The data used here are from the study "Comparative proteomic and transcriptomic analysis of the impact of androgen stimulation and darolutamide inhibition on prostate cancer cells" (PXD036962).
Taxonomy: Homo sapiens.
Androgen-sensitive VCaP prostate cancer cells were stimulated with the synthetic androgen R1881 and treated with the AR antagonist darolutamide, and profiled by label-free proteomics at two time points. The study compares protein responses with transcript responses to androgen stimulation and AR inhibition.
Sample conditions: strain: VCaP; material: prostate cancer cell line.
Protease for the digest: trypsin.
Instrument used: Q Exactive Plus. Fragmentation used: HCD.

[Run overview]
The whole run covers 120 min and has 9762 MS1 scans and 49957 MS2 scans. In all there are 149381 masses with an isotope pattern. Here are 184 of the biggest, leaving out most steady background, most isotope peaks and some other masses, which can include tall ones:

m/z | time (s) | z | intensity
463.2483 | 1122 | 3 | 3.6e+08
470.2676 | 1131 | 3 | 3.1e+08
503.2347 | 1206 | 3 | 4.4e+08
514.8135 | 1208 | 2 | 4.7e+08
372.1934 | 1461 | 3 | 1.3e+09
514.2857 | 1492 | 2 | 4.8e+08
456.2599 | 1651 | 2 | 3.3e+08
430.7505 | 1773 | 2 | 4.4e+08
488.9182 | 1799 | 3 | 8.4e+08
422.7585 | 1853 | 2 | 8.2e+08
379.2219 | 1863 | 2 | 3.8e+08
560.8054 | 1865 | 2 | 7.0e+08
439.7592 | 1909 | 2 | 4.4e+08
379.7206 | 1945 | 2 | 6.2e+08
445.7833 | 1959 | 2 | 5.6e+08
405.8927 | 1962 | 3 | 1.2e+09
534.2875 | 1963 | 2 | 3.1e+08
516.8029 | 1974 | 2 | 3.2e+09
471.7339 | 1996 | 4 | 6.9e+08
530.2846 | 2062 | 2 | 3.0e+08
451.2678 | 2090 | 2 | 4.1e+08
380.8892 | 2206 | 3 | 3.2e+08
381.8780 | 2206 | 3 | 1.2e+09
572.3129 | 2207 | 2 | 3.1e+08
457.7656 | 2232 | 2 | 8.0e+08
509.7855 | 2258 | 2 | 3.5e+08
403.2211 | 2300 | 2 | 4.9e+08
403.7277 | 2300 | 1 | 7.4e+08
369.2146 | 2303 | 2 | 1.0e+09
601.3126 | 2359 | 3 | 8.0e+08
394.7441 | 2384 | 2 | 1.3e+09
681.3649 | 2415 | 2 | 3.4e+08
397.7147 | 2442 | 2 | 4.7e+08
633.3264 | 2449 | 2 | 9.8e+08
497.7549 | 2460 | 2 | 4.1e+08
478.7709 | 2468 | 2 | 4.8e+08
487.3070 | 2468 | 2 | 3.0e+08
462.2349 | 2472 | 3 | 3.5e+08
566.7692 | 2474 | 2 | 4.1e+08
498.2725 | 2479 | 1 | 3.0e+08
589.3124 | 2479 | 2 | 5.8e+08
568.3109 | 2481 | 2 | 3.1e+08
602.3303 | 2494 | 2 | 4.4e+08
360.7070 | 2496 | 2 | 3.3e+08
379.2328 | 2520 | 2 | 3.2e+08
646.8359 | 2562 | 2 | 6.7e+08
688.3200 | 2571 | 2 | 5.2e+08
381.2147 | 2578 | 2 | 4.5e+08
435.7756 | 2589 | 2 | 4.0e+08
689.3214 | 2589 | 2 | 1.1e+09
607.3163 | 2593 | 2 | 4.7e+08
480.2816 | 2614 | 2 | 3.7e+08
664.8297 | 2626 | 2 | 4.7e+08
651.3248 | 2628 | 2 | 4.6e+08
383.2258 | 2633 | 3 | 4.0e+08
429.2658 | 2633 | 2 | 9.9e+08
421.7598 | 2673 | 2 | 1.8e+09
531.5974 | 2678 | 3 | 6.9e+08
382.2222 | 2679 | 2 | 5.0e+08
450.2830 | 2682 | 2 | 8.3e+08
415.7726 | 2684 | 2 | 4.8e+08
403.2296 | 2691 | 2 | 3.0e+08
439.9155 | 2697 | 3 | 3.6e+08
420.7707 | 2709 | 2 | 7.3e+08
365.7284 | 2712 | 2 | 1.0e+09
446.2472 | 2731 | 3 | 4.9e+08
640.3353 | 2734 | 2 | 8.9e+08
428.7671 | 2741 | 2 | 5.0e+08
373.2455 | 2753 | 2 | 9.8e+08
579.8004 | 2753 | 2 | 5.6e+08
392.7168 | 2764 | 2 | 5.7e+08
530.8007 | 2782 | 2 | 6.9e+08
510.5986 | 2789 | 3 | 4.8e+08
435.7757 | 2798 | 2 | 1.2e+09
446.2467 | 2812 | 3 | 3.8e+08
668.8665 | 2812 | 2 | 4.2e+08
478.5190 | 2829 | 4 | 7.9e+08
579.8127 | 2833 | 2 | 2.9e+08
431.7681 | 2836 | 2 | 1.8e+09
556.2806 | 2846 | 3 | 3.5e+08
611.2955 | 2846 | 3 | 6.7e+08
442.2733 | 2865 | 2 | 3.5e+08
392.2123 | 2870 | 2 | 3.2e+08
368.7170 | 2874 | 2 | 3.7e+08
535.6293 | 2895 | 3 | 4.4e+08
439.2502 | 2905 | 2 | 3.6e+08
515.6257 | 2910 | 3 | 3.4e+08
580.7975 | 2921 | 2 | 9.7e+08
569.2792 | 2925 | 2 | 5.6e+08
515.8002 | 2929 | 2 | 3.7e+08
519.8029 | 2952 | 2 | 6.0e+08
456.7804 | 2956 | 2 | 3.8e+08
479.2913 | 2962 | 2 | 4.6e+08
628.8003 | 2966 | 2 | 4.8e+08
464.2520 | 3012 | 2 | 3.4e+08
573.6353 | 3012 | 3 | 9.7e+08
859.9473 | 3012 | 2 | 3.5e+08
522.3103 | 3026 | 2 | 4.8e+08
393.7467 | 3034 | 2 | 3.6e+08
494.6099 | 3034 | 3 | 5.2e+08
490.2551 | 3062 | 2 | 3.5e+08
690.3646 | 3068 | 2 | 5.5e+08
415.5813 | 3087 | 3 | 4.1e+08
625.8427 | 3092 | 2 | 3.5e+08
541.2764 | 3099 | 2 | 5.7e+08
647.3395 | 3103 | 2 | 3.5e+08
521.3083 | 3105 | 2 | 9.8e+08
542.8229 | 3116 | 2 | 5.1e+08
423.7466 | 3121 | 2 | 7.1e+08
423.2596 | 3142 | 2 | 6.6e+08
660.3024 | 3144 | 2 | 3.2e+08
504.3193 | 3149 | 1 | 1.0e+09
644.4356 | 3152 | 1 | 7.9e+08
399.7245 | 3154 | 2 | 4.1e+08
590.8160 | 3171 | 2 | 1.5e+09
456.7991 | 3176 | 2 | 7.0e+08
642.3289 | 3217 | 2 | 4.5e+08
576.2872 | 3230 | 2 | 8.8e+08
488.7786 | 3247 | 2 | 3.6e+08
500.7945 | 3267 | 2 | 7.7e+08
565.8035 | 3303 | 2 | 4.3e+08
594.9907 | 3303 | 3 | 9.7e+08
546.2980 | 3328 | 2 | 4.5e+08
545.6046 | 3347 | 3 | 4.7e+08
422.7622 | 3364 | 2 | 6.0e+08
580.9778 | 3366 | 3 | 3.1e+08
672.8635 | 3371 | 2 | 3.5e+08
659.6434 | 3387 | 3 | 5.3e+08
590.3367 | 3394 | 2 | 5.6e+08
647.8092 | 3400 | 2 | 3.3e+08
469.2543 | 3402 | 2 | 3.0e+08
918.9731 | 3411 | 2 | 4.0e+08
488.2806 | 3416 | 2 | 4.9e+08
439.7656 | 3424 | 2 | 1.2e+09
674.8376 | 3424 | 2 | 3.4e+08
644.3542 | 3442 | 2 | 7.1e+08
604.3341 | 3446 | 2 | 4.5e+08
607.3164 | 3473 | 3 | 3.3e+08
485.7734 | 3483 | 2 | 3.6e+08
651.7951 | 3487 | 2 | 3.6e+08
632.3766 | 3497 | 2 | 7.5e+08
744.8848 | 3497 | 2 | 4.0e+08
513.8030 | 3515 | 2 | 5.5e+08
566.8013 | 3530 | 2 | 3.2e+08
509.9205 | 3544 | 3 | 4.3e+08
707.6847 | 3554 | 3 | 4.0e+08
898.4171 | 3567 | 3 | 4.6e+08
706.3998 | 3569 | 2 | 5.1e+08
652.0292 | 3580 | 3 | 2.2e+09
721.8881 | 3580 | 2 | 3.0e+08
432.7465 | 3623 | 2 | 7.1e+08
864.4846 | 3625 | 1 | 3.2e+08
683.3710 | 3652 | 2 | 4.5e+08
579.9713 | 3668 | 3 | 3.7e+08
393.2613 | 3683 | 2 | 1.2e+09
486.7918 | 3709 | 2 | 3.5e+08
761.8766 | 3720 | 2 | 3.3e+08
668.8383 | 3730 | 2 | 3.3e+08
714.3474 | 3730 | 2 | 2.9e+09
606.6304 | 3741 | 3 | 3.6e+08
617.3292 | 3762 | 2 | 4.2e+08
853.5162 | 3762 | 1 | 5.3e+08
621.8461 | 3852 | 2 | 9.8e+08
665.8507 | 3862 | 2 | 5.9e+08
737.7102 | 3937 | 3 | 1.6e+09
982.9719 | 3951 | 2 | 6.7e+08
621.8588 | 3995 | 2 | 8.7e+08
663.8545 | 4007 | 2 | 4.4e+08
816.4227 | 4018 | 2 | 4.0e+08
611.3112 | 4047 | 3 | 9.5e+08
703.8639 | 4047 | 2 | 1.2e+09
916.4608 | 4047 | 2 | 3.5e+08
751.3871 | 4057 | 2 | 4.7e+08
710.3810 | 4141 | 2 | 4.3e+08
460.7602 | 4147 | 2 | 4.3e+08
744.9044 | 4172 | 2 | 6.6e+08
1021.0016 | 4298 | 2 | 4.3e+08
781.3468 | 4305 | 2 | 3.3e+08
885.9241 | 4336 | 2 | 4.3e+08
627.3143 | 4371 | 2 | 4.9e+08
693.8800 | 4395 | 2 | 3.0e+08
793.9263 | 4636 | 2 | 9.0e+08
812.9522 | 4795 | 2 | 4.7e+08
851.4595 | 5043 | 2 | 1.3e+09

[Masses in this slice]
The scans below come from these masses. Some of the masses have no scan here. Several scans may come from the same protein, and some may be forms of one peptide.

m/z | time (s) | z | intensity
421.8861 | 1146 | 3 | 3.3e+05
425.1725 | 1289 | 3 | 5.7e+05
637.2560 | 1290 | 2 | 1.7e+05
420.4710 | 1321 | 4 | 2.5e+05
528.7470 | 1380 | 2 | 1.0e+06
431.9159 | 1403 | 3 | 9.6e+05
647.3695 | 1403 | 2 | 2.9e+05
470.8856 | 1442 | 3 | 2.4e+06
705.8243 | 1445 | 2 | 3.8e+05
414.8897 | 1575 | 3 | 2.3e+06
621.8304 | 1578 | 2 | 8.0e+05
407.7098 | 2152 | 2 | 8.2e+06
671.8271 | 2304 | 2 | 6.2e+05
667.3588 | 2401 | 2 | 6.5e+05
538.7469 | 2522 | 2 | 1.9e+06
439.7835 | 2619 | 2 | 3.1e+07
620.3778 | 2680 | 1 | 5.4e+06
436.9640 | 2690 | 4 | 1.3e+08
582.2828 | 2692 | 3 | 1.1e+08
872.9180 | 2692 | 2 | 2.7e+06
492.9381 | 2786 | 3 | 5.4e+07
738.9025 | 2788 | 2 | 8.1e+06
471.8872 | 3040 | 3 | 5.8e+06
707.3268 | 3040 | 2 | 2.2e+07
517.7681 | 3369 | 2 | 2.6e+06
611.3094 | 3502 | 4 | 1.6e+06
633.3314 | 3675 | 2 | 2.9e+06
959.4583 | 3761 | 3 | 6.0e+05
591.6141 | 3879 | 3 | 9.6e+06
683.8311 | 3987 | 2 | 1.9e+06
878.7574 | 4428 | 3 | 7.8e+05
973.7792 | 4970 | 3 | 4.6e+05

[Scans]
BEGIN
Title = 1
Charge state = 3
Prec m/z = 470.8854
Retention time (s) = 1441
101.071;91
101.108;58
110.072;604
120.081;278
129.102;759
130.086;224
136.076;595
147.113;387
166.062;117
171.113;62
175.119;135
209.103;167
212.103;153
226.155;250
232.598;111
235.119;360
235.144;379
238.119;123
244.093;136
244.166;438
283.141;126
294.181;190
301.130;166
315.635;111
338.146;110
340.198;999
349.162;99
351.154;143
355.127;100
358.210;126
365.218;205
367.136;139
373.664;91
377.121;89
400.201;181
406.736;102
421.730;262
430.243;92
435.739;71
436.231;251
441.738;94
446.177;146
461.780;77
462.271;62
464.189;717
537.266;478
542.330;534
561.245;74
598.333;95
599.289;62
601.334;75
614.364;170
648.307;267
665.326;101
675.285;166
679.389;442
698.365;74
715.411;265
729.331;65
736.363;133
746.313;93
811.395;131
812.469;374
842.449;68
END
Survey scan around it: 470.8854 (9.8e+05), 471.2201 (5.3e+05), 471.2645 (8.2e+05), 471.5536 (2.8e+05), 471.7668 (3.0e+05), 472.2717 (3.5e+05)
Matched peaks: imm(Q) (101.07); imm(K) (101.11); imm(H) (110.07); imm(F) (120.08); y1-18 (129.10); y1-17 (130.09); y1 (147.11); b4^2 (232.60); b2 (235.12); int. GDA (244.09); int. PNA (283.14); y2 (294.18); b6^2 (338.15); b3 (349.16); y3 (365.22); int. HND (367.14); b7^2 (373.66); b4-18 (446.18); b4 (464.19); y5 (537.27); b5 (561.25); y6 (665.33); b6 (675.29); y7 (736.36)
Suggested sequence: PHNDPNAQGDAFK, probability 0.99
Source protein: U1 small nuclear ribonucleoprotein 70 kDa (SNRNP70, P08621)

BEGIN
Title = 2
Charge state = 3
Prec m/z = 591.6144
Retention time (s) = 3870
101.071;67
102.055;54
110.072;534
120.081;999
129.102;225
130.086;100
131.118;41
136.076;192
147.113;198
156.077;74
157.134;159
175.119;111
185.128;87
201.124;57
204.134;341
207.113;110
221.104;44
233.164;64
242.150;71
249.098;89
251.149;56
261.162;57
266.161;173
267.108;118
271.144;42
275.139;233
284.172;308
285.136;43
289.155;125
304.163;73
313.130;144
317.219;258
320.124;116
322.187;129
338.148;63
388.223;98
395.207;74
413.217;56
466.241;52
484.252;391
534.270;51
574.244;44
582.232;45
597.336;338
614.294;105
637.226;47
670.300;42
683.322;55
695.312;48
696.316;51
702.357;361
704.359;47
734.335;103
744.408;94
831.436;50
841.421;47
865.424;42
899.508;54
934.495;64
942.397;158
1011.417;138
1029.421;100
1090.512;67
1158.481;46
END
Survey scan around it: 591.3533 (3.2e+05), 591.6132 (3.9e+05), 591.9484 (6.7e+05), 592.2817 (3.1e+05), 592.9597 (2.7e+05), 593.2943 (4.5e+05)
Matched peaks: imm(Q) (101.07); imm(E) (102.06); imm(H) (110.07); imm(F) (120.08); y1-18 (129.10); y1-17 (130.09); y1 (147.11); int. LA-28 (157.13); int. LA (185.13); y3^2 (207.11); int. LQ (242.15); int. EH-18 (249.10); a2 (261.16); y2-18 (266.16); int. EH (267.11); b2-18 (271.14); y2 (284.17); b2 (289.16); int. AEH (338.15); y3-18 (395.21); y3 (413.22); y4-18 (466.24); y4 (484.25); y5 (597.34); y11^2 (614.29); y12-17^2 (670.30); b5 (683.32); y13-17^2 (734.34); y6 (744.41); y7 (831.44); b8 (942.40); b9-18 (1011.42); b9 (1029.42); y10 (1090.51); b10-18 (1158.48)
Suggested sequence: (fo)-FLQEHGSDSFLAEHK, probability 0.75
Source protein: Peptidyl-prolyl cis-trans isomerase FKBP3 (FKBP3, Q00688), if the peptide is right

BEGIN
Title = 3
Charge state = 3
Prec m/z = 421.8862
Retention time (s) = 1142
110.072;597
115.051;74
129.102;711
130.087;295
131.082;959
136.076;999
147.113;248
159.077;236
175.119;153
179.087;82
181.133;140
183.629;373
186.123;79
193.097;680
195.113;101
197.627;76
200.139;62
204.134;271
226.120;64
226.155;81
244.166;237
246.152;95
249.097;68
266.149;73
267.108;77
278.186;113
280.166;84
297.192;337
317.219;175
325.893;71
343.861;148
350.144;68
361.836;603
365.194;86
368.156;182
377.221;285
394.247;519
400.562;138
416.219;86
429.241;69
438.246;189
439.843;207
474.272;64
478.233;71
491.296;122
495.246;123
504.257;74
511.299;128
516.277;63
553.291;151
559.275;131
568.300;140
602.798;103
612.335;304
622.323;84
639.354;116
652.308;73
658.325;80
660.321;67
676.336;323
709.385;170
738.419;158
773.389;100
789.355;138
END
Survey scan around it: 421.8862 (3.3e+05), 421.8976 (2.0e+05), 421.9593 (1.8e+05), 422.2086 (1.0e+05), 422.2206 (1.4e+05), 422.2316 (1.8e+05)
Matched peaks: imm(H) (110.07); y1-18 (129.10); y1-17 (130.09); a2 (131.08); y1 (147.11); b2 (159.08); y2-18 (186.12); y2 (204.13); y3 (317.22); int. TEH-18 (350.14); int. HVQ (365.19); int. TEH (368.16); y8^2 (438.25); y5 (511.30); y10^2 (553.29); b11^2 (559.28); y6-17 (622.32); y6 (639.35); y7 (738.42)
Suggested sequence: SATEHVQGHLGK, probability 0.99
Source protein: Beta-adrenergic receptor kinase 1 (GRK2, P25098)

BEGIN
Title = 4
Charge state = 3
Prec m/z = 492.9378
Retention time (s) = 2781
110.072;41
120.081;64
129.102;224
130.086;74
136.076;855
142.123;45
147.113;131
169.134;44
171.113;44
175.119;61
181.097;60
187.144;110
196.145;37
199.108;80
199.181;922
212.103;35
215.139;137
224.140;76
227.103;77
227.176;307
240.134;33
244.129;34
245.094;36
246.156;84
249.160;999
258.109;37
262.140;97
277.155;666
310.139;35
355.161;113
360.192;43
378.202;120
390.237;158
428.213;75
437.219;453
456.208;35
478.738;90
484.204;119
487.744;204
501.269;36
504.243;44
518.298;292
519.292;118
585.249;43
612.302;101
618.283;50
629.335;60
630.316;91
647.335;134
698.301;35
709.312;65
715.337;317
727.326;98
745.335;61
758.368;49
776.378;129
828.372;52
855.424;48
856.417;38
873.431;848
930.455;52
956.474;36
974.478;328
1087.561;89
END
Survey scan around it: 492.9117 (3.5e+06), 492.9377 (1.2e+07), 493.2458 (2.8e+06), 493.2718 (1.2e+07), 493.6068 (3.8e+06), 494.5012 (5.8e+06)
Matched peaks: y1-18 (129.10); y1-17 (130.09); imm(Y) (136.08); y1 (147.11); int. TP-28 (171.11); int. TP-18 (181.10); int. LT-28 (187.14); int. TP (199.11); a2 (199.18); int. LT (215.14); int. PE (227.10); b2 (227.18); y2-18 (244.13); int. LY-28 (249.16); int. EQ (258.11); y2 (262.14); int. LY (277.16); int. PEQ (355.16); int. YLT-18 (360.19); int. YLT (378.20); b3 (390.24); y7-18^2 (428.21); y7^2 (437.22); int. TPEQ (456.21); y8-18^2 (478.74); int. PEQE (484.20); y8^2 (487.74); y4-18 (501.27); int. PEQEK (612.30); y5 (647.34); int. PEQEKD (727.33); y6-18 (758.37); y6 (776.38); y7-18 (855.42); y7 (873.43); y8-18 (956.47); y8 (974.48); b9 (1087.56)
Suggested sequence: ILYLTPEQEKDK, probability 0.99
Source protein: Eukaryotic peptide chain release factor subunit 1 (ETF1, P62495)

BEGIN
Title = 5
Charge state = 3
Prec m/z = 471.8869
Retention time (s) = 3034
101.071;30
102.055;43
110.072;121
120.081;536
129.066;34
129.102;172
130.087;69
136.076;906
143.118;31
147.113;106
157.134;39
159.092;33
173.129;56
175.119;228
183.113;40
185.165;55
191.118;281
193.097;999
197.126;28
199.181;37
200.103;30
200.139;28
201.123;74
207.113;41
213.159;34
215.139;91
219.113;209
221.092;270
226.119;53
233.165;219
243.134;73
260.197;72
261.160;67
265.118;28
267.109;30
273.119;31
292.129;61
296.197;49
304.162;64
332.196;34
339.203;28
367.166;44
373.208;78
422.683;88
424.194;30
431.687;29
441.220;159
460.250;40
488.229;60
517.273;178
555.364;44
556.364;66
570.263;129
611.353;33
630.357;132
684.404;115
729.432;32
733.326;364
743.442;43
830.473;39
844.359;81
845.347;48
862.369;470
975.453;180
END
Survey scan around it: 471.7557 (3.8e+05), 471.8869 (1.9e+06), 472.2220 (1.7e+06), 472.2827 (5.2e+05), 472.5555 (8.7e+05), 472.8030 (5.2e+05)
Matched peaks: imm(E) (102.06); imm(H) (110.07); imm(F) (120.08); imm(Y) (136.08); y1 (175.12); int. AF-28 (191.12); a2 (193.10); int. IE-28 (215.14); int. AF (219.11); b2 (221.09); int. FI-28 (233.17); int. IE (243.13); int. FI (261.16); int. EH (267.11); b3 (292.13); y2 (304.16); int. AFI (332.20); y5^2 (367.17); y6-18^2 (422.68); y3-17 (424.19); y6^2 (431.69); y3 (441.22); y7^2 (488.23); y4 (570.26); y5 (733.33); y6-18 (844.36); y6-17 (845.35); y6 (862.37); y7 (975.45)
Suggested sequence: GYAFIEYEHER, probability 0.99
Source protein: U1 small nuclear ribonucleoprotein 70 kDa (SNRNP70, P08621)

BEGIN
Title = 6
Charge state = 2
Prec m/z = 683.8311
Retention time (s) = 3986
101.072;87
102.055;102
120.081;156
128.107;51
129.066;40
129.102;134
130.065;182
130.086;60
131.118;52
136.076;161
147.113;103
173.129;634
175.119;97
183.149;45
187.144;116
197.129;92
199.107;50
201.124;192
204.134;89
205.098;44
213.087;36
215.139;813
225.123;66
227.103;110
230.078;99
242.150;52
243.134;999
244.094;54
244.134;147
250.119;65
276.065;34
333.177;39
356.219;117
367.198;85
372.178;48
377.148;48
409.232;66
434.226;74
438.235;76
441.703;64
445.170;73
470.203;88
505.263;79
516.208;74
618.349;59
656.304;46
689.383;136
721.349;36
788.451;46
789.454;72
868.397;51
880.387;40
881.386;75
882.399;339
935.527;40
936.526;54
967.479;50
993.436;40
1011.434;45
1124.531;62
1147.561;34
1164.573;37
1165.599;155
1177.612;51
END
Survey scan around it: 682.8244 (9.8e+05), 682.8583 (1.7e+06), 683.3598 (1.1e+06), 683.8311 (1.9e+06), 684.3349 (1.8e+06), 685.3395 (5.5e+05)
Matched peaks: imm(E) (102.06); y1-18 (129.10); y1-17 (130.09); imm(Y) (136.08); y1 (147.11); int. EP-28 (199.11); y2 (204.13); a2 (215.14); b2-18 (225.12); int. EP (227.10); b2 (243.13); b3 (356.22); y3 (367.20); int. EIE (372.18); y4 (438.24); y7^2 (441.70); int. PEW(diox) (445.17); int. PEW(diox)A (516.21); y5 (656.30); y7 (882.40); y8-18 (993.44); y8 (1011.43); y9 (1124.53)
Suggested sequence: LEIEPEW(diox)AYGK, probability 0.90
Source protein: Peptidyl-prolyl cis-trans isomerase FKBP3 (FKBP3, Q00688)

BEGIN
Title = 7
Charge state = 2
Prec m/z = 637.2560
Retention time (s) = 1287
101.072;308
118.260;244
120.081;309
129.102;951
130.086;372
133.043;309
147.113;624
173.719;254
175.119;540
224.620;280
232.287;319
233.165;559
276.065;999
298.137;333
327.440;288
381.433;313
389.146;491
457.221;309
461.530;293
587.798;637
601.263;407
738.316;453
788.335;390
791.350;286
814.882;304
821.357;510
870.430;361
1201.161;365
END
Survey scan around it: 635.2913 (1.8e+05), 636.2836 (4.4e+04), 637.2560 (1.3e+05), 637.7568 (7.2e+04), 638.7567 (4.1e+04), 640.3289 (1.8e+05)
Matched peaks: y1-18 (129.10); y1-17 (130.09); imm(C(cam)) (133.04); y1 (147.11); b2 (276.07); b3 (389.15); y5 (601.26); y6 (738.32); y7-64 (821.36)
Suggested sequence: DC(cam)IM(ox)HGYM(ox)SK, probability 0.99
Source protein: Beta-adrenergic receptor kinase 1 (GRK2, P25098)

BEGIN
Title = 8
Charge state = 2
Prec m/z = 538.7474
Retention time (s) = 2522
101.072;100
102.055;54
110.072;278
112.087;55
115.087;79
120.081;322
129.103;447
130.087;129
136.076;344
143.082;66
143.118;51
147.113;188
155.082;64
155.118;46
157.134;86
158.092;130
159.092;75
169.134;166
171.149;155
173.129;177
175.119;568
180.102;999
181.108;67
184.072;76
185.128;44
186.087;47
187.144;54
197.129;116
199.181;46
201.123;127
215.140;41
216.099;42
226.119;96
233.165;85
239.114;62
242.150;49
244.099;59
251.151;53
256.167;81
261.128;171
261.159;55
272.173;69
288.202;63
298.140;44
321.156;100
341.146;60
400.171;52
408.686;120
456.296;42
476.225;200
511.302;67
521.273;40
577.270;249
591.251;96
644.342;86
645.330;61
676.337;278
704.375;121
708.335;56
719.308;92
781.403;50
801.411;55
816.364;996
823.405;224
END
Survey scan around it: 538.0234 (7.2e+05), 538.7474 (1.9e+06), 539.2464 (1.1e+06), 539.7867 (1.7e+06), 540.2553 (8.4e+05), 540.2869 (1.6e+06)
Matched peaks: imm(Q) (101.07); imm(R-17) (112.09); y1-17 (158.09); imm(W) (159.09); y1 (175.12); b2-64 (197.13); b2 (261.13); int. PQD (341.15); y6-17^2 (400.17); y6^2 (408.69); y3 (476.23); y4 (591.25); y5 (719.31); y6 (816.36)
Suggested sequence: LM(ox)PQDWDR, probability 0.99
Source protein: Parafibromin (CDC73, Q6P1J9)

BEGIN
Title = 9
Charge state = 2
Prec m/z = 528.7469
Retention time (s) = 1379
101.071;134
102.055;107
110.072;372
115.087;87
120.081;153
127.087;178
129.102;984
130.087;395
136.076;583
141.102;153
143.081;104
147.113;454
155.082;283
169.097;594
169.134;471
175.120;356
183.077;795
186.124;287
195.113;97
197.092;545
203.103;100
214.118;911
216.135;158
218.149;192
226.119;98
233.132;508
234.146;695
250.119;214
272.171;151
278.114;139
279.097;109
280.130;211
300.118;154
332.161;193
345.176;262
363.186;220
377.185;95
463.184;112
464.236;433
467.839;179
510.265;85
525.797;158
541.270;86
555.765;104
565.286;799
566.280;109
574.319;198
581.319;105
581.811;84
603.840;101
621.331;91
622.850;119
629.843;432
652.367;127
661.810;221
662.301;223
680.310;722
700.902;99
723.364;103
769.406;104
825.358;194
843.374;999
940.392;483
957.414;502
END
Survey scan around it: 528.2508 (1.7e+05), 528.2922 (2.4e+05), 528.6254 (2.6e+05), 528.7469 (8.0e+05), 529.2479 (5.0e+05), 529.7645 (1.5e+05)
Matched peaks: imm(E) (102.06); y1-18 (129.10); y1-17 (130.09); imm(Y) (136.08); y1 (147.11); a2 (186.12); b2-17 (197.09); int. TT (203.10); b2 (214.12); y2-18 (216.14); y2 (234.15); int. NY-28 (250.12); int. NY (278.11); int. YD (279.10); y3-18 (345.18); y3 (363.19); b3 (377.19); y4 (464.24); y5 (565.29); y6-18 (662.30); y6 (680.31); y7-18 (825.36); y7 (843.37); y8-17 (940.39); y8 (957.41)
Suggested sequence: VNYDTTESK, probability 0.99
Source protein: U1 small nuclear ribonucleoprotein 70 kDa (SNRNP70, P08621)

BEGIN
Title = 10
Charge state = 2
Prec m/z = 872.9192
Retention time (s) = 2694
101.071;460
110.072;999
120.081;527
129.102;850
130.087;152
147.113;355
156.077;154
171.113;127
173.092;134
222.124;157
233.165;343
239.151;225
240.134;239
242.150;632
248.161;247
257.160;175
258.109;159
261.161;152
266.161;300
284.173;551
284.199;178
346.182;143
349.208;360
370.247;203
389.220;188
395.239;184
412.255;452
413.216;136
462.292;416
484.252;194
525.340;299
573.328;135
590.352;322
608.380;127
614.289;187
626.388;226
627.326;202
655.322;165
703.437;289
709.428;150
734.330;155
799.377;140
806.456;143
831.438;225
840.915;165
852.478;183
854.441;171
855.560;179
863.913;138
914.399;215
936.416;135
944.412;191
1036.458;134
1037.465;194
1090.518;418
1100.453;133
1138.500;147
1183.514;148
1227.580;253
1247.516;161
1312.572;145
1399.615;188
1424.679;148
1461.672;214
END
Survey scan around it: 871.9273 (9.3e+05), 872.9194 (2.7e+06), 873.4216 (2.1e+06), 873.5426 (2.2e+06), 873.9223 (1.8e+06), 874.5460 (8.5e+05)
Matched peaks: imm(Q) (101.07); imm(H) (110.07); imm(F) (120.08); y1-18 (129.10); y1-17 (130.09); y1 (147.11); a2 (233.17); b2 (261.16); y2-18 (266.16); y2 (284.17); b3 (389.22); y3 (413.22); y4 (484.25); y11^2 (614.29); a5 (627.33); b5 (655.32); y13-17^2 (734.33); b7 (799.38); y7 (831.44); precursor-18^2 (863.91); b8 (914.40); y10 (1090.52); y11 (1227.58); b13 (1461.67)
Suggested sequence: FLQEHGSDSFLAEHK, probability 0.99
Source protein: Peptidyl-prolyl cis-trans isomerase FKBP3 (FKBP3, Q00688)
Probable co-eluting peptide: AAGFSSSTTSTSWEGNR (2+, m/z 873.39): y3 (346.18); y8 (936.42); y9 (1037.47); y12 (1312.57); y13 (1399.62)

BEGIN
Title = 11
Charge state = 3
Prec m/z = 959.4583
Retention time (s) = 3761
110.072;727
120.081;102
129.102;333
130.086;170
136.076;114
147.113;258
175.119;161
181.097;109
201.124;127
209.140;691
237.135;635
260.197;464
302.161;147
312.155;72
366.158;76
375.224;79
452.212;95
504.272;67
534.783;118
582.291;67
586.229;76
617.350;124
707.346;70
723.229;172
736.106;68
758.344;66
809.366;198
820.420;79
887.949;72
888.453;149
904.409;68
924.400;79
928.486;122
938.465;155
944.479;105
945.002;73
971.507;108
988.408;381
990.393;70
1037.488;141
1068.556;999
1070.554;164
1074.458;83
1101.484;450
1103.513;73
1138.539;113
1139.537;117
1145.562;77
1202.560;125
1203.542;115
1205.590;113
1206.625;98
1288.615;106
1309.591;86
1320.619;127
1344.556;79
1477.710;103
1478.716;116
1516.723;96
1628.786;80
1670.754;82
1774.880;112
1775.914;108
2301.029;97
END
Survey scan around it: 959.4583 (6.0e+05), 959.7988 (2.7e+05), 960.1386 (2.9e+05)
Matched peaks: imm(H) (110.07); y1-18 (129.10); y1-17 (130.09); y1 (147.11); int. SL (201.12); a2 (209.14); b2 (237.14); y2 (260.20); b3-18 (366.16); y3 (375.22); int. PPAAD (452.21); y4 (504.27); y10^2 (534.78); b5 (586.23); y5 (617.35); y17^2 (888.45); y18^2 (945.00); y9 (971.51); b9 (988.41); b20^2 (1037.49); y10 (1068.56); b10 (1101.48); y25^2 (1320.62); y14 (1478.72)
Suggested sequence: HVM(ox)SDSSLDLPTVSGQ(deam)HPPAADIEDLK, probability 0.90
Source protein: Synergin gamma (SYNRG, Q9UMZ2)

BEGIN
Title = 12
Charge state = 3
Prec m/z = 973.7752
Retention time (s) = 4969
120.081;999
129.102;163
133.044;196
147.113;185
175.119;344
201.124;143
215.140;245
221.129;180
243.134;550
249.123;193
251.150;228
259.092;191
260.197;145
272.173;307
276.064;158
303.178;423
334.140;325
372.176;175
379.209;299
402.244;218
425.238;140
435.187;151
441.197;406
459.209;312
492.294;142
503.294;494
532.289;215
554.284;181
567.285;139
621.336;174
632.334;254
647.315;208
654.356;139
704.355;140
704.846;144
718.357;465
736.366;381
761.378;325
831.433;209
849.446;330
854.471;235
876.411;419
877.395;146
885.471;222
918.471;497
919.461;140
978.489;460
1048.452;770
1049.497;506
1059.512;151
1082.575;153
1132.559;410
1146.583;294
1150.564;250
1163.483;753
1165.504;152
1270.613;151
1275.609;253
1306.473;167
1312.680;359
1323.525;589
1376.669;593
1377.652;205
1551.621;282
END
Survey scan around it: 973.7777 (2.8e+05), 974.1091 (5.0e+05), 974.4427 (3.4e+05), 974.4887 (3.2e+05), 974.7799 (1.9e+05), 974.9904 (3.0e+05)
Matched peaks: imm(F) (120.08); imm(C(cam)) (133.04); y1 (175.12); int. TV (201.12); int. TF-28 (221.13); int. TF (249.12); b2 (251.15); int. EE (259.09); int. C(cam)D (276.06); y2 (303.18); int. FAD (334.14); b3 (379.21); y3 (402.24); int. TFAD (435.19); b4 (492.29); y4 (503.29); b5 (621.34); y5 (632.33); b6-18 (718.36); b6 (736.37); y6 (761.38); b7-18 (831.43); b7 (849.45); y7 (876.41); b8 (978.49); y9 (1048.45); b10-18 (1132.56); b10 (1150.56); y10 (1163.48); y11-17 (1306.47); y13 (1551.62)
Suggested sequence: IHQLEDLEATFADLC(cam)DGDDEETVQR, probability 0.99
Source protein: UPF0489 protein C5orf22 (C5orf22, Q49AR2)
Probable co-eluting peptide: IEESITEDLSLADLM(ox)PR (2+, m/z 974.49): b2 (243.13); y2 (272.17); b3 (372.18); b4 (459.21); y4 (532.29); y5 (647.32); y8 (918.47); y10 (1146.58); y12 (1376.67)

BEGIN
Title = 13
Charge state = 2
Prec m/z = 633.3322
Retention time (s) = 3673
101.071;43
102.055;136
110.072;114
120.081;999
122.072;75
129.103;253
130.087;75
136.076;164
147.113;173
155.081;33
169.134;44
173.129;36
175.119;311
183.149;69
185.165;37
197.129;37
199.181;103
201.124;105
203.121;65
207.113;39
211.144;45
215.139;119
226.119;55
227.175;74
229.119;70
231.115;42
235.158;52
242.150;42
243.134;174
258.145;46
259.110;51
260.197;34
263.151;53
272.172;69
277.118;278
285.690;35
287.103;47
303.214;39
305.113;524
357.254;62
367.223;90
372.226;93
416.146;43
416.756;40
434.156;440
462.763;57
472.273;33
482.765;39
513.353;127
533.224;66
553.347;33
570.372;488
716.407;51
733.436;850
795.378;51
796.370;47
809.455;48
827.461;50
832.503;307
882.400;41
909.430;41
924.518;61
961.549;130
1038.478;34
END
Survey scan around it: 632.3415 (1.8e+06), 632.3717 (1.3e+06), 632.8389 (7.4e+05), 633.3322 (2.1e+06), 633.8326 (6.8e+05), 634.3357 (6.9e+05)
Matched peaks: imm(E) (102.06); imm(F) (120.08); imm(Y) (136.08); int. GP (155.08); y1 (175.12); int. PI-28 (183.15); int. EV-28 (201.12); int. PI (211.14); int. EV (229.12); a2 (277.12); y5^2 (285.69); b2-18 (287.10); y2 (303.21); b2 (305.11); y6^2 (367.22); b3-18 (416.15); y7^2 (416.76); b3 (434.16); y8-18^2 (472.27); y4 (513.35); b4 (533.22); y5-17 (553.35); y5 (570.37); y6-17 (716.41); y6 (733.44); y7 (832.50); y8 (961.55)
Suggested sequence: (fo)-EFEVYGPIKR, probability 0.85
Source protein: U1 small nuclear ribonucleoprotein 70 kDa (SNRNP70, P08621)

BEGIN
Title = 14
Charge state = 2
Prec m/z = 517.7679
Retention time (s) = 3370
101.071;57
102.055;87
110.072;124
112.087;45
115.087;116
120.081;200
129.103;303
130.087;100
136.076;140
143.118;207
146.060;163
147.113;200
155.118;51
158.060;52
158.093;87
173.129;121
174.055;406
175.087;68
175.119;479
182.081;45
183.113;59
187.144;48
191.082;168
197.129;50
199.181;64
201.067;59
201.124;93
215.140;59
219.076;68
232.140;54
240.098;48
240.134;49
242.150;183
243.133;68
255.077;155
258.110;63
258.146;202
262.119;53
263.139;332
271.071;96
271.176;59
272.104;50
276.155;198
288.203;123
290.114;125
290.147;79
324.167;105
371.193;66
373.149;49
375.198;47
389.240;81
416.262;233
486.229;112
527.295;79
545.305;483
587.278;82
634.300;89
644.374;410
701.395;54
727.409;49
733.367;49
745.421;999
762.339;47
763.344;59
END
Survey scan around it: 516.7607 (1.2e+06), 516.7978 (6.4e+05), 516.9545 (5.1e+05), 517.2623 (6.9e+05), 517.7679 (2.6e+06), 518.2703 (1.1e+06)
Matched peaks: imm(Q) (101.07); imm(E) (102.06); imm(R-17) (112.09); y1-17 (158.09); y1 (175.12); a2 (262.12); y2-17 (271.18); b2-18 (272.10); y2 (288.20); b2 (290.11); int. EQL (371.19); b3-18 (373.15); y3 (416.26); y4-18 (527.30); y4 (545.31); y5 (644.37); y6-18 (727.41); y6 (745.42)
Suggested sequence: AW(diox)TVEQLR, probability 0.90
Source protein: Peptidyl-prolyl cis-trans isomerase FKBP3 (FKBP3, Q00688)

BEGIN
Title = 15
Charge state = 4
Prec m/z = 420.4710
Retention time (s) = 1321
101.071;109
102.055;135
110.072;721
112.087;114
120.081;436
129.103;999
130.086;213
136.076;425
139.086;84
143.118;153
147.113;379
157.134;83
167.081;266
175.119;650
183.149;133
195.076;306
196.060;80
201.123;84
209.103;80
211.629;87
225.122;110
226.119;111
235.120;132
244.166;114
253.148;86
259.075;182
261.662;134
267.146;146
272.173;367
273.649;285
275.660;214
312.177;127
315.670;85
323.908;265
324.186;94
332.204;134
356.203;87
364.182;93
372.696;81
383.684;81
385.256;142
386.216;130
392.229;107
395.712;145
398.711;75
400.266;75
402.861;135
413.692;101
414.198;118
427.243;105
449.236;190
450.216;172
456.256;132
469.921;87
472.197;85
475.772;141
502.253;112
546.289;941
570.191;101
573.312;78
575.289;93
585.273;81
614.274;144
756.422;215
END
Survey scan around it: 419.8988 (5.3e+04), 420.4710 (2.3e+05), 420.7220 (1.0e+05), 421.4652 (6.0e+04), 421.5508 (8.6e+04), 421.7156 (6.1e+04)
Matched peaks: imm(Q) (101.07); a1 (102.06); imm(H) (110.07); imm(R-17) (112.09); y1 (175.12); y3^2 (225.12); b2-18 (259.08); y4^2 (273.65); y2 (312.18); int. QAR (356.20); b7^2 (413.69); y7^2 (427.24); y3 (449.24); y8^2 (475.77); b13^3 (502.25); y4 (546.29); b5-18 (614.27); y6 (756.42)
Suggested sequence: EM(ox)QARPPPPIPHHR, probability 0.99
Source protein: Transcriptional repressor NF-X1 (NFX1, Q12986)

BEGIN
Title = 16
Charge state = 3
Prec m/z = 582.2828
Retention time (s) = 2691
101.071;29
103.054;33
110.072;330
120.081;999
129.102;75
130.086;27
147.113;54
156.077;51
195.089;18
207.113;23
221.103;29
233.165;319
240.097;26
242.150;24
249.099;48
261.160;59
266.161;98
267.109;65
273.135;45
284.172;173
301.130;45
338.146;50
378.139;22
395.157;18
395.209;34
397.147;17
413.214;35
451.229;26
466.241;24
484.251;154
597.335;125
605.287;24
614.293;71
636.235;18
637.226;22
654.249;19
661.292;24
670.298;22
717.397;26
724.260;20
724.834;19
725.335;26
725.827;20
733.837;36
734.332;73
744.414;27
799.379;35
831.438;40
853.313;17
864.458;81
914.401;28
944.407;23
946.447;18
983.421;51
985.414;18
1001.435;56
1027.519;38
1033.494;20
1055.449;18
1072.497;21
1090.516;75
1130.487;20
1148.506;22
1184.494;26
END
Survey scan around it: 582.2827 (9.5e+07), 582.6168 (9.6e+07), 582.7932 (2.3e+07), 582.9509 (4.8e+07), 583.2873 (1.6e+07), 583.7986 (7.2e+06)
The same neutral mass as scan 10, in a different charge state and at about the same time. Recurring here: scan 10's b8, y1, y2, y3, y4, y7, y10 and y11^2.
Matched peaks: imm(Q) (101.07); imm(H) (110.07); imm(F) (120.08); y1-18 (129.10); y1-17 (130.09); y1 (147.11); int. HG (195.09); y3^2 (207.11); a2 (233.17); int. LQ (242.15); int. EH-18 (249.10); b2 (261.16); y2-18 (266.16); int. EH (267.11); y2 (284.17); int. AEH (338.15); y3-18 (395.21); int. HGSD (397.15); y3 (413.21); int. LAEH (451.23); y4-18 (466.24); y4 (484.25); y5 (597.34); y11-18^2 (605.29); y11^2 (614.29); y12-17^2 (670.30); y13-18^2 (733.84); y13-17^2 (734.33); y6 (744.41); b7 (799.38); y7 (831.44); b8 (914.40); b9-18 (983.42); b9 (1001.44); y9 (1033.49); y10-18 (1072.50); y10 (1090.52); b10-18 (1130.49); b10 (1148.51)
Suggested sequence: FLQEHGSDSFLAEHK, probability 0.99
Source protein: Peptidyl-prolyl cis-trans isomerase FKBP3 (FKBP3, Q00688)

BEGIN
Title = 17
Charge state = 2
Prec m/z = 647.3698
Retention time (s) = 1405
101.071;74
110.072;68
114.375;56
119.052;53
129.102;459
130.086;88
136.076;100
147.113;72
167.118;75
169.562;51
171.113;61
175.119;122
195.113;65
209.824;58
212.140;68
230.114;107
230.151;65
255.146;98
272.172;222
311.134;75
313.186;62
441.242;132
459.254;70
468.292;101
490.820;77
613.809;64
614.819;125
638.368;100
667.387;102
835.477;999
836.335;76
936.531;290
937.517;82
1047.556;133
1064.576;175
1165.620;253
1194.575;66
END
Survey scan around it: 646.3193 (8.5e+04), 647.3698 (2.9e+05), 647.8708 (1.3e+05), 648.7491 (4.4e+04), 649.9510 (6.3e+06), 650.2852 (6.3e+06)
Matched peaks: imm(Q) (101.07); y1 (175.12); b2-18 (212.14); int. TQ (230.11); b2 (230.15); y2-17 (255.15); y2 (272.17); b4-18 (441.24); b4 (459.25); y4 (468.29); precursor-18^2 (638.37); y6 (667.39); y8 (835.48); y9 (936.53); y10-17 (1047.56); y10 (1064.58); y11 (1165.62)
Suggested sequence: KTQTPAAQPVPR, probability 0.99
Source protein: Parafibromin (CDC73, Q6P1J9)

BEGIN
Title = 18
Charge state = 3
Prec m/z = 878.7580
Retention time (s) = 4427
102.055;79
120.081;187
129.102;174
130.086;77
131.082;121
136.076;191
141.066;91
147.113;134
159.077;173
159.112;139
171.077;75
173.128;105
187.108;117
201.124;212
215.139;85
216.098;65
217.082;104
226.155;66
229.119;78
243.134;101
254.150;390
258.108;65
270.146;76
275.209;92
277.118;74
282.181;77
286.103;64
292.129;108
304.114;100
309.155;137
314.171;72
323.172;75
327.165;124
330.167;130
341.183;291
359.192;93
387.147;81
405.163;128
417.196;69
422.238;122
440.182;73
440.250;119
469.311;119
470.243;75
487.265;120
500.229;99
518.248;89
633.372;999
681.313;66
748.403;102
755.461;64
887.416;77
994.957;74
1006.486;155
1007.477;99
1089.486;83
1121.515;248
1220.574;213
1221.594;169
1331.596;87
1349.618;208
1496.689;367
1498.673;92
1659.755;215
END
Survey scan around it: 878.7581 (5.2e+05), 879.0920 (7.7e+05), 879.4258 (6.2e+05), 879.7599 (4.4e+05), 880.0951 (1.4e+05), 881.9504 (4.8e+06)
Matched peaks: imm(E) (102.06); imm(F) (120.08); y1-18 (129.10); y1-17 (130.09); a2 (131.08); imm(Y) (136.08); b2-18 (141.07); y1 (147.11); b2 (159.08); int. SV-28 (159.11); int. LS-28 (173.13); int. SV (187.11); int. LS (201.12); int. TL (215.14); int. SE (217.08); int. EV (229.12); int. EL (243.13); b3-18 (254.15); y2 (275.21); int. FE (277.12); int. SSE-18 (286.10); int. SSE (304.11); int. SEL (330.17); b4-18 (341.18); b4 (359.19); int. TSSE (405.16); int. SSEL (417.20); int. YFE (440.18); b5-18 (440.25); int. PNFK (487.27); y5 (633.37); y6 (748.40); y16^2 (994.96); y8 (1006.49); y9 (1121.52); y10 (1220.57); y11-18 (1331.60); y11 (1349.62); y12 (1496.69); y13 (1659.76)
Suggested sequence: GTLSVTSSELYFEVDEEDPNFKK, probability 0.99
Source protein: Lipopolysaccharide-responsive and beige-like anchor protein (LRBA, P50851)

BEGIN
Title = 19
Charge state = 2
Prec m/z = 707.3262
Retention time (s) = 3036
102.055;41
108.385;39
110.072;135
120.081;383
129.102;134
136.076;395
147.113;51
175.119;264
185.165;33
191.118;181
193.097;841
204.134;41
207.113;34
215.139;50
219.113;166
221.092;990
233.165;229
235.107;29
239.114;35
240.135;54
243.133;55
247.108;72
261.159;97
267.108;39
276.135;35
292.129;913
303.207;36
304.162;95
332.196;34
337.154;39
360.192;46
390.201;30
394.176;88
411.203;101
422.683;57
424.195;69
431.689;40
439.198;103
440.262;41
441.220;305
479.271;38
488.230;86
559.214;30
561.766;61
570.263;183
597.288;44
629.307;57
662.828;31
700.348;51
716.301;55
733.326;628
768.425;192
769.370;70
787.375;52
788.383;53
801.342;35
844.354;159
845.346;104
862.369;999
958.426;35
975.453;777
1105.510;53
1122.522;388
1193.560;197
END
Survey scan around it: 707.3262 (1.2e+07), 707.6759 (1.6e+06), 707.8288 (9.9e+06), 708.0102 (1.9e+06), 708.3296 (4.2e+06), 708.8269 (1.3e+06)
The same neutral mass as scan 5, in a different charge state and at about the same time. Shared peaks include that scan's y2, y3, y4, y5, y6, y6^2, y7 and y7^2.
Matched peaks: imm(E) (102.06); imm(H) (110.07); imm(F) (120.08); imm(Y) (136.08); y1 (175.12); int. AF-28 (191.12); a2 (193.10); int. YA-28 (207.11); int. IE-28 (215.14); int. AF (219.11); b2 (221.09); int. FI-28 (233.17); int. YA (235.11); int. EH-28 (239.11); int. IE (243.13); int. FI (261.16); int. EH (267.11); b3 (292.13); y2 (304.16); int. AFI (332.20); int. FIE (390.20); a4 (411.20); y6-18^2 (422.68); y3-17 (424.20); y6^2 (431.69); b4 (439.20); y3 (441.22); y7^2 (488.23); int. EYEH (559.21); y8^2 (561.77); y4 (570.26); y9^2 (597.29); y5-17 (716.30); y5 (733.33); y6-18 (844.35); y6-17 (845.35); y6 (862.37); y7-17 (958.43); y7 (975.45); y8 (1122.52); y9 (1193.56)
Suggested sequence: GYAFIEYEHER, probability 0.99
Source protein: U1 small nuclear ribonucleoprotein 70 kDa (SNRNP70, P08621)

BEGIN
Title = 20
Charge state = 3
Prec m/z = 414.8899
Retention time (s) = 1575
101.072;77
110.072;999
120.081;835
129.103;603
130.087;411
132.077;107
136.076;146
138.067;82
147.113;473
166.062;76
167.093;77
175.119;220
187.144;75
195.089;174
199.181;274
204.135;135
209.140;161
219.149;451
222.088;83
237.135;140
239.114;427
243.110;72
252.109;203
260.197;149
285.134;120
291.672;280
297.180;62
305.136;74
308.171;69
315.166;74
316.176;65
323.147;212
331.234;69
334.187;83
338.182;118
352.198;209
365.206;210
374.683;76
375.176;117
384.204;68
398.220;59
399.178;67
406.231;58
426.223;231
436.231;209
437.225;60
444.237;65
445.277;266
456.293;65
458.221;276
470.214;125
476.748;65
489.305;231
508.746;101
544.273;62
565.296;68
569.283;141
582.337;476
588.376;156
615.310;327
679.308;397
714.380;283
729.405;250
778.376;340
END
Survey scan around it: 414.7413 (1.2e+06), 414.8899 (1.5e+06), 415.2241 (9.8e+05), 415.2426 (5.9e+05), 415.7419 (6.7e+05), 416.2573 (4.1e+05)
Matched peaks: imm(Q) (101.07); imm(H) (110.07); y1-18 (129.10); y1-17 (130.09); y1 (147.11); a2 (199.18); y2 (204.14); int. HVA (308.17); y3-17 (315.17); int. LTH-18 (334.19); int. THV (338.18); int. LTH (352.20); y8-64^2 (426.22); y8^2 (458.22); y9-64^2 (476.75); y9^2 (508.75); y5-64 (544.27); y6-64 (615.31); y6 (679.31); y7-64 (714.38); y7 (778.38)
Suggested sequence: ILTHVAEM(ox)QGK, probability 0.99
Source protein: SUN domain-containing protein 2 (SUN2, Q9UH99)

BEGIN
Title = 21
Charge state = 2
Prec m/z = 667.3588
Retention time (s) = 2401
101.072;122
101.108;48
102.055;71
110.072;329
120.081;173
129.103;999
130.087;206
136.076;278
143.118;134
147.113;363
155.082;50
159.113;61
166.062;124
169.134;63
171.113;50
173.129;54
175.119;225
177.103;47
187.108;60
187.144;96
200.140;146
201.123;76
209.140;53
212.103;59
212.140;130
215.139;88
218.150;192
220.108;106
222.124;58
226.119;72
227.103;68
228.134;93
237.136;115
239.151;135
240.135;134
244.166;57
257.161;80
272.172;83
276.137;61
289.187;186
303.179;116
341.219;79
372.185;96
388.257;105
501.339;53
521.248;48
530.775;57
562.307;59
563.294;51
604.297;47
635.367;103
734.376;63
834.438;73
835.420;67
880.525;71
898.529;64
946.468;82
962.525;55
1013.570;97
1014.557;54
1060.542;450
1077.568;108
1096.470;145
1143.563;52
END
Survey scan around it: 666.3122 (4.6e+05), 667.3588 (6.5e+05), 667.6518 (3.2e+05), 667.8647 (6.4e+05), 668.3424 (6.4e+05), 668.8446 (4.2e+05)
Matched peaks: imm(Q) (101.07); a1 (101.11); y1-18 (129.10); y1-17 (130.09); y1 (147.11); y2-18 (200.14); y2-17 (201.12); y2 (218.15); b2-18 (239.15); b2-17 (240.14); b2 (257.16); y3 (289.19); b3 (372.19); y4 (388.26); y5 (501.34); y11-17^2 (530.78); precursor-64^2 (635.37); b9 (946.47); y11-64 (1013.57); y11-17 (1060.54); y11 (1077.57)
Suggested sequence: KQN(deam)GM(ox)GLSIVAAK, probability 0.98
Source protein: Afadin (AFDN, P55196)

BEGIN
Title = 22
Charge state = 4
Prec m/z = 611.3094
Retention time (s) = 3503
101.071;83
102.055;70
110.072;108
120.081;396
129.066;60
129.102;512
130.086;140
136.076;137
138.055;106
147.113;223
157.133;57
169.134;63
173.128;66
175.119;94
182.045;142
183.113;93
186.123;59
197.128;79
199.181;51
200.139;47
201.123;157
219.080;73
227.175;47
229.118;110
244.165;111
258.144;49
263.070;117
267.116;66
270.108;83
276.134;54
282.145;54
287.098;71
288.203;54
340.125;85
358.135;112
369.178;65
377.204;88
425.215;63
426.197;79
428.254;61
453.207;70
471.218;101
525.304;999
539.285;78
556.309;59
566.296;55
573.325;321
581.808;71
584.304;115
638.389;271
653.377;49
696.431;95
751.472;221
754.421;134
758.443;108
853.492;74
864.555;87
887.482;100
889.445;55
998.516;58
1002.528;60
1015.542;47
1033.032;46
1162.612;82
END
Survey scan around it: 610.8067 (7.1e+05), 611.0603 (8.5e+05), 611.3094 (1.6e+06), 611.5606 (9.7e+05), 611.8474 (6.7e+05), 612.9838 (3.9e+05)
Matched peaks: imm(Q) (101.07); imm(E) (102.06); imm(F) (120.08); y1-18 (129.10); y1-17 (130.09); y1 (147.11); a2 (201.12); b2 (229.12); y2-18 (258.14); int. GND (287.10); y3 (377.20); y5 (573.33); y10^2 (581.81); y7 (758.44); y8 (887.48); y9-17 (998.52); y9 (1015.54); y18^2 (1033.03); y10 (1162.61)
Suggested sequence: LDM(ox)FGNDDKLIFQEGKPVTEK via the M+2 peak, probability 0.90
Source protein: Lipopolysaccharide-responsive and beige-like anchor protein (LRBA, P50851)

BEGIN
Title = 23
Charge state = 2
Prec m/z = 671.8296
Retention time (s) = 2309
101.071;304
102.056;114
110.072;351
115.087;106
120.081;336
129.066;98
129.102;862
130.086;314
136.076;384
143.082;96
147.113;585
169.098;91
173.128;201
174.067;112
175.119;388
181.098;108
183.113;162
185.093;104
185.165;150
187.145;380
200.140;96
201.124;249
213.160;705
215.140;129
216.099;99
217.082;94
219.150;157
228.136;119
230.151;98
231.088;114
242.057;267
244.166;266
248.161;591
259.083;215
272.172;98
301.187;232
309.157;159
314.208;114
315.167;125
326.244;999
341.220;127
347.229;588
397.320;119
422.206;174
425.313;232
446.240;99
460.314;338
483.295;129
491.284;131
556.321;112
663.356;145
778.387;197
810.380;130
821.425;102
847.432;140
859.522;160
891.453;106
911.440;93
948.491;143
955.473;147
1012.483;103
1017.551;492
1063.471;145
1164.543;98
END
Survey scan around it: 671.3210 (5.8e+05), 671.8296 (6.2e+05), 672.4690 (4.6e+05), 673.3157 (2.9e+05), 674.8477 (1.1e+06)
Matched peaks: imm(Q) (101.07); imm(E) (102.06); y1-18 (129.10); y1-17 (130.09); y1 (147.11); a2 (173.13); b2-18 (183.11); b2 (201.12); y4 (422.21); y6 (663.36); y7 (810.38); y8-64 (847.43); y8 (911.44); y9 (1012.48)
Suggested sequence: ISETTM(ox)LQSGMK via the M+1 peak, probability 0.90
Source protein: Afadin (AFDN, P55196)

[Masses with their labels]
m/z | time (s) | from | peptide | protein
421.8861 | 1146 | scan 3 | SATEHVQGHLGK | GRK2
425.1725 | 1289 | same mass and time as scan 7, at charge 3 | DC(cam)IM(ox)HGYM(ox)SK | GRK2
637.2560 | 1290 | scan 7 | DC(cam)IM(ox)HGYM(ox)SK | GRK2
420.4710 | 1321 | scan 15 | EM(ox)QARPPPPIPHHR | NFX1
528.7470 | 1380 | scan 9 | VNYDTTESK | SNRNP70
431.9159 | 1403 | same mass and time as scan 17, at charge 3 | KTQTPAAQPVPR | CDC73
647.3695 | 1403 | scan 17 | KTQTPAAQPVPR | CDC73
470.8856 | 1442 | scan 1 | PHNDPNAQGDAFK | SNRNP70
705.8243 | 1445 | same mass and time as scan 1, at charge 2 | PHNDPNAQGDAFK | SNRNP70
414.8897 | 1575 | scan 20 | ILTHVAEM(ox)QGK | SUN2
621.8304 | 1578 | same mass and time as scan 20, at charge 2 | ILTHVAEM(ox)QGK | SUN2
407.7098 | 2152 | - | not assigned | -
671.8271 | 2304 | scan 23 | ISETTM(ox)LQSGMK via the M+1 peak | AFDN
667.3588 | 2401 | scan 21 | KQN(deam)GM(ox)GLSIVAAK | AFDN
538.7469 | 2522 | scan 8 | LM(ox)PQDWDR | CDC73
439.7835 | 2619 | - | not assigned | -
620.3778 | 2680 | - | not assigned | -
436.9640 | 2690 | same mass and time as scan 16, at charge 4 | FLQEHGSDSFLAEHK | FKBP3
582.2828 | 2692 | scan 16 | FLQEHGSDSFLAEHK | FKBP3
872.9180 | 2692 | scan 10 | FLQEHGSDSFLAEHK | FKBP3
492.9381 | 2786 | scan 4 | ILYLTPEQEKDK | ETF1
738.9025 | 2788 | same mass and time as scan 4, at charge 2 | ILYLTPEQEKDK | ETF1
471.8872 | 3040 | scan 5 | GYAFIEYEHER | SNRNP70
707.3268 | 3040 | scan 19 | GYAFIEYEHER | SNRNP70
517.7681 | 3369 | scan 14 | AW(diox)TVEQLR | FKBP3
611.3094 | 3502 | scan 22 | LDM(ox)FGNDDKLIFQEGKPVTEK via the M+2 peak | LRBA
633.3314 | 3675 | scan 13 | (fo)-EFEVYGPIKR | SNRNP70
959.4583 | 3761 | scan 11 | HVM(ox)SDSSLDLPTVSGQ(deam)HPPAADIEDLK | SYNRG
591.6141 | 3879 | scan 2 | (fo)-FLQEHGSDSFLAEHK (uncertain) | FKBP3, if the peptide is right
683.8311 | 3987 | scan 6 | LEIEPEW(diox)AYGK | FKBP3
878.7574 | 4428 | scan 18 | GTLSVTSSELYFEVDEEDPNFKK | LRBA
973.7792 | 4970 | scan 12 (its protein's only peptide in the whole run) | IHQLEDLEATFADLC(cam)DGDDEETVQR | C5orf22 (rests on one peptide)

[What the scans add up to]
- Scans 1, 5, 9, 13 and 19: 4 peptides of U1 small nuclear ribonucleoprotein 70 kDa (SNRNP70, P08621). These scans cover residues 91-103, 110-118, 122-131 and 145-155 of its 437 residues.
- Scans 3 and 7: 2 peptides of Beta-adrenergic receptor kinase 1 (GRK2, P25098). These scans cover residues 127-138 and 558-567 of its 689 residues.
- Scans 6, 10, 14 and 16: 3 peptides of Peptidyl-prolyl cis-trans isomerase FKBP3 (FKBP3, Q00688). These scans cover residues 9-16, 28-42 and 190-200 of its 224 residues. Scan 2 may belong here too.
- Scans 8 and 17: 2 peptides of Parafibromin (CDC73, Q6P1J9). These scans cover residues 331-342 and 434-441 of its 531 residues.
- Scans 18 and 22: 2 peptides of Lipopolysaccharide-responsive and beige-like anchor protein (LRBA, P50851). These scans cover residues 1145-1165 and 2095-2117 of its 2863 residues.
- Scans 21 and 23: 2 peptides of Afadin (AFDN, P55196). These scans cover residues 477-488 and 1014-1026 of its 1824 residues.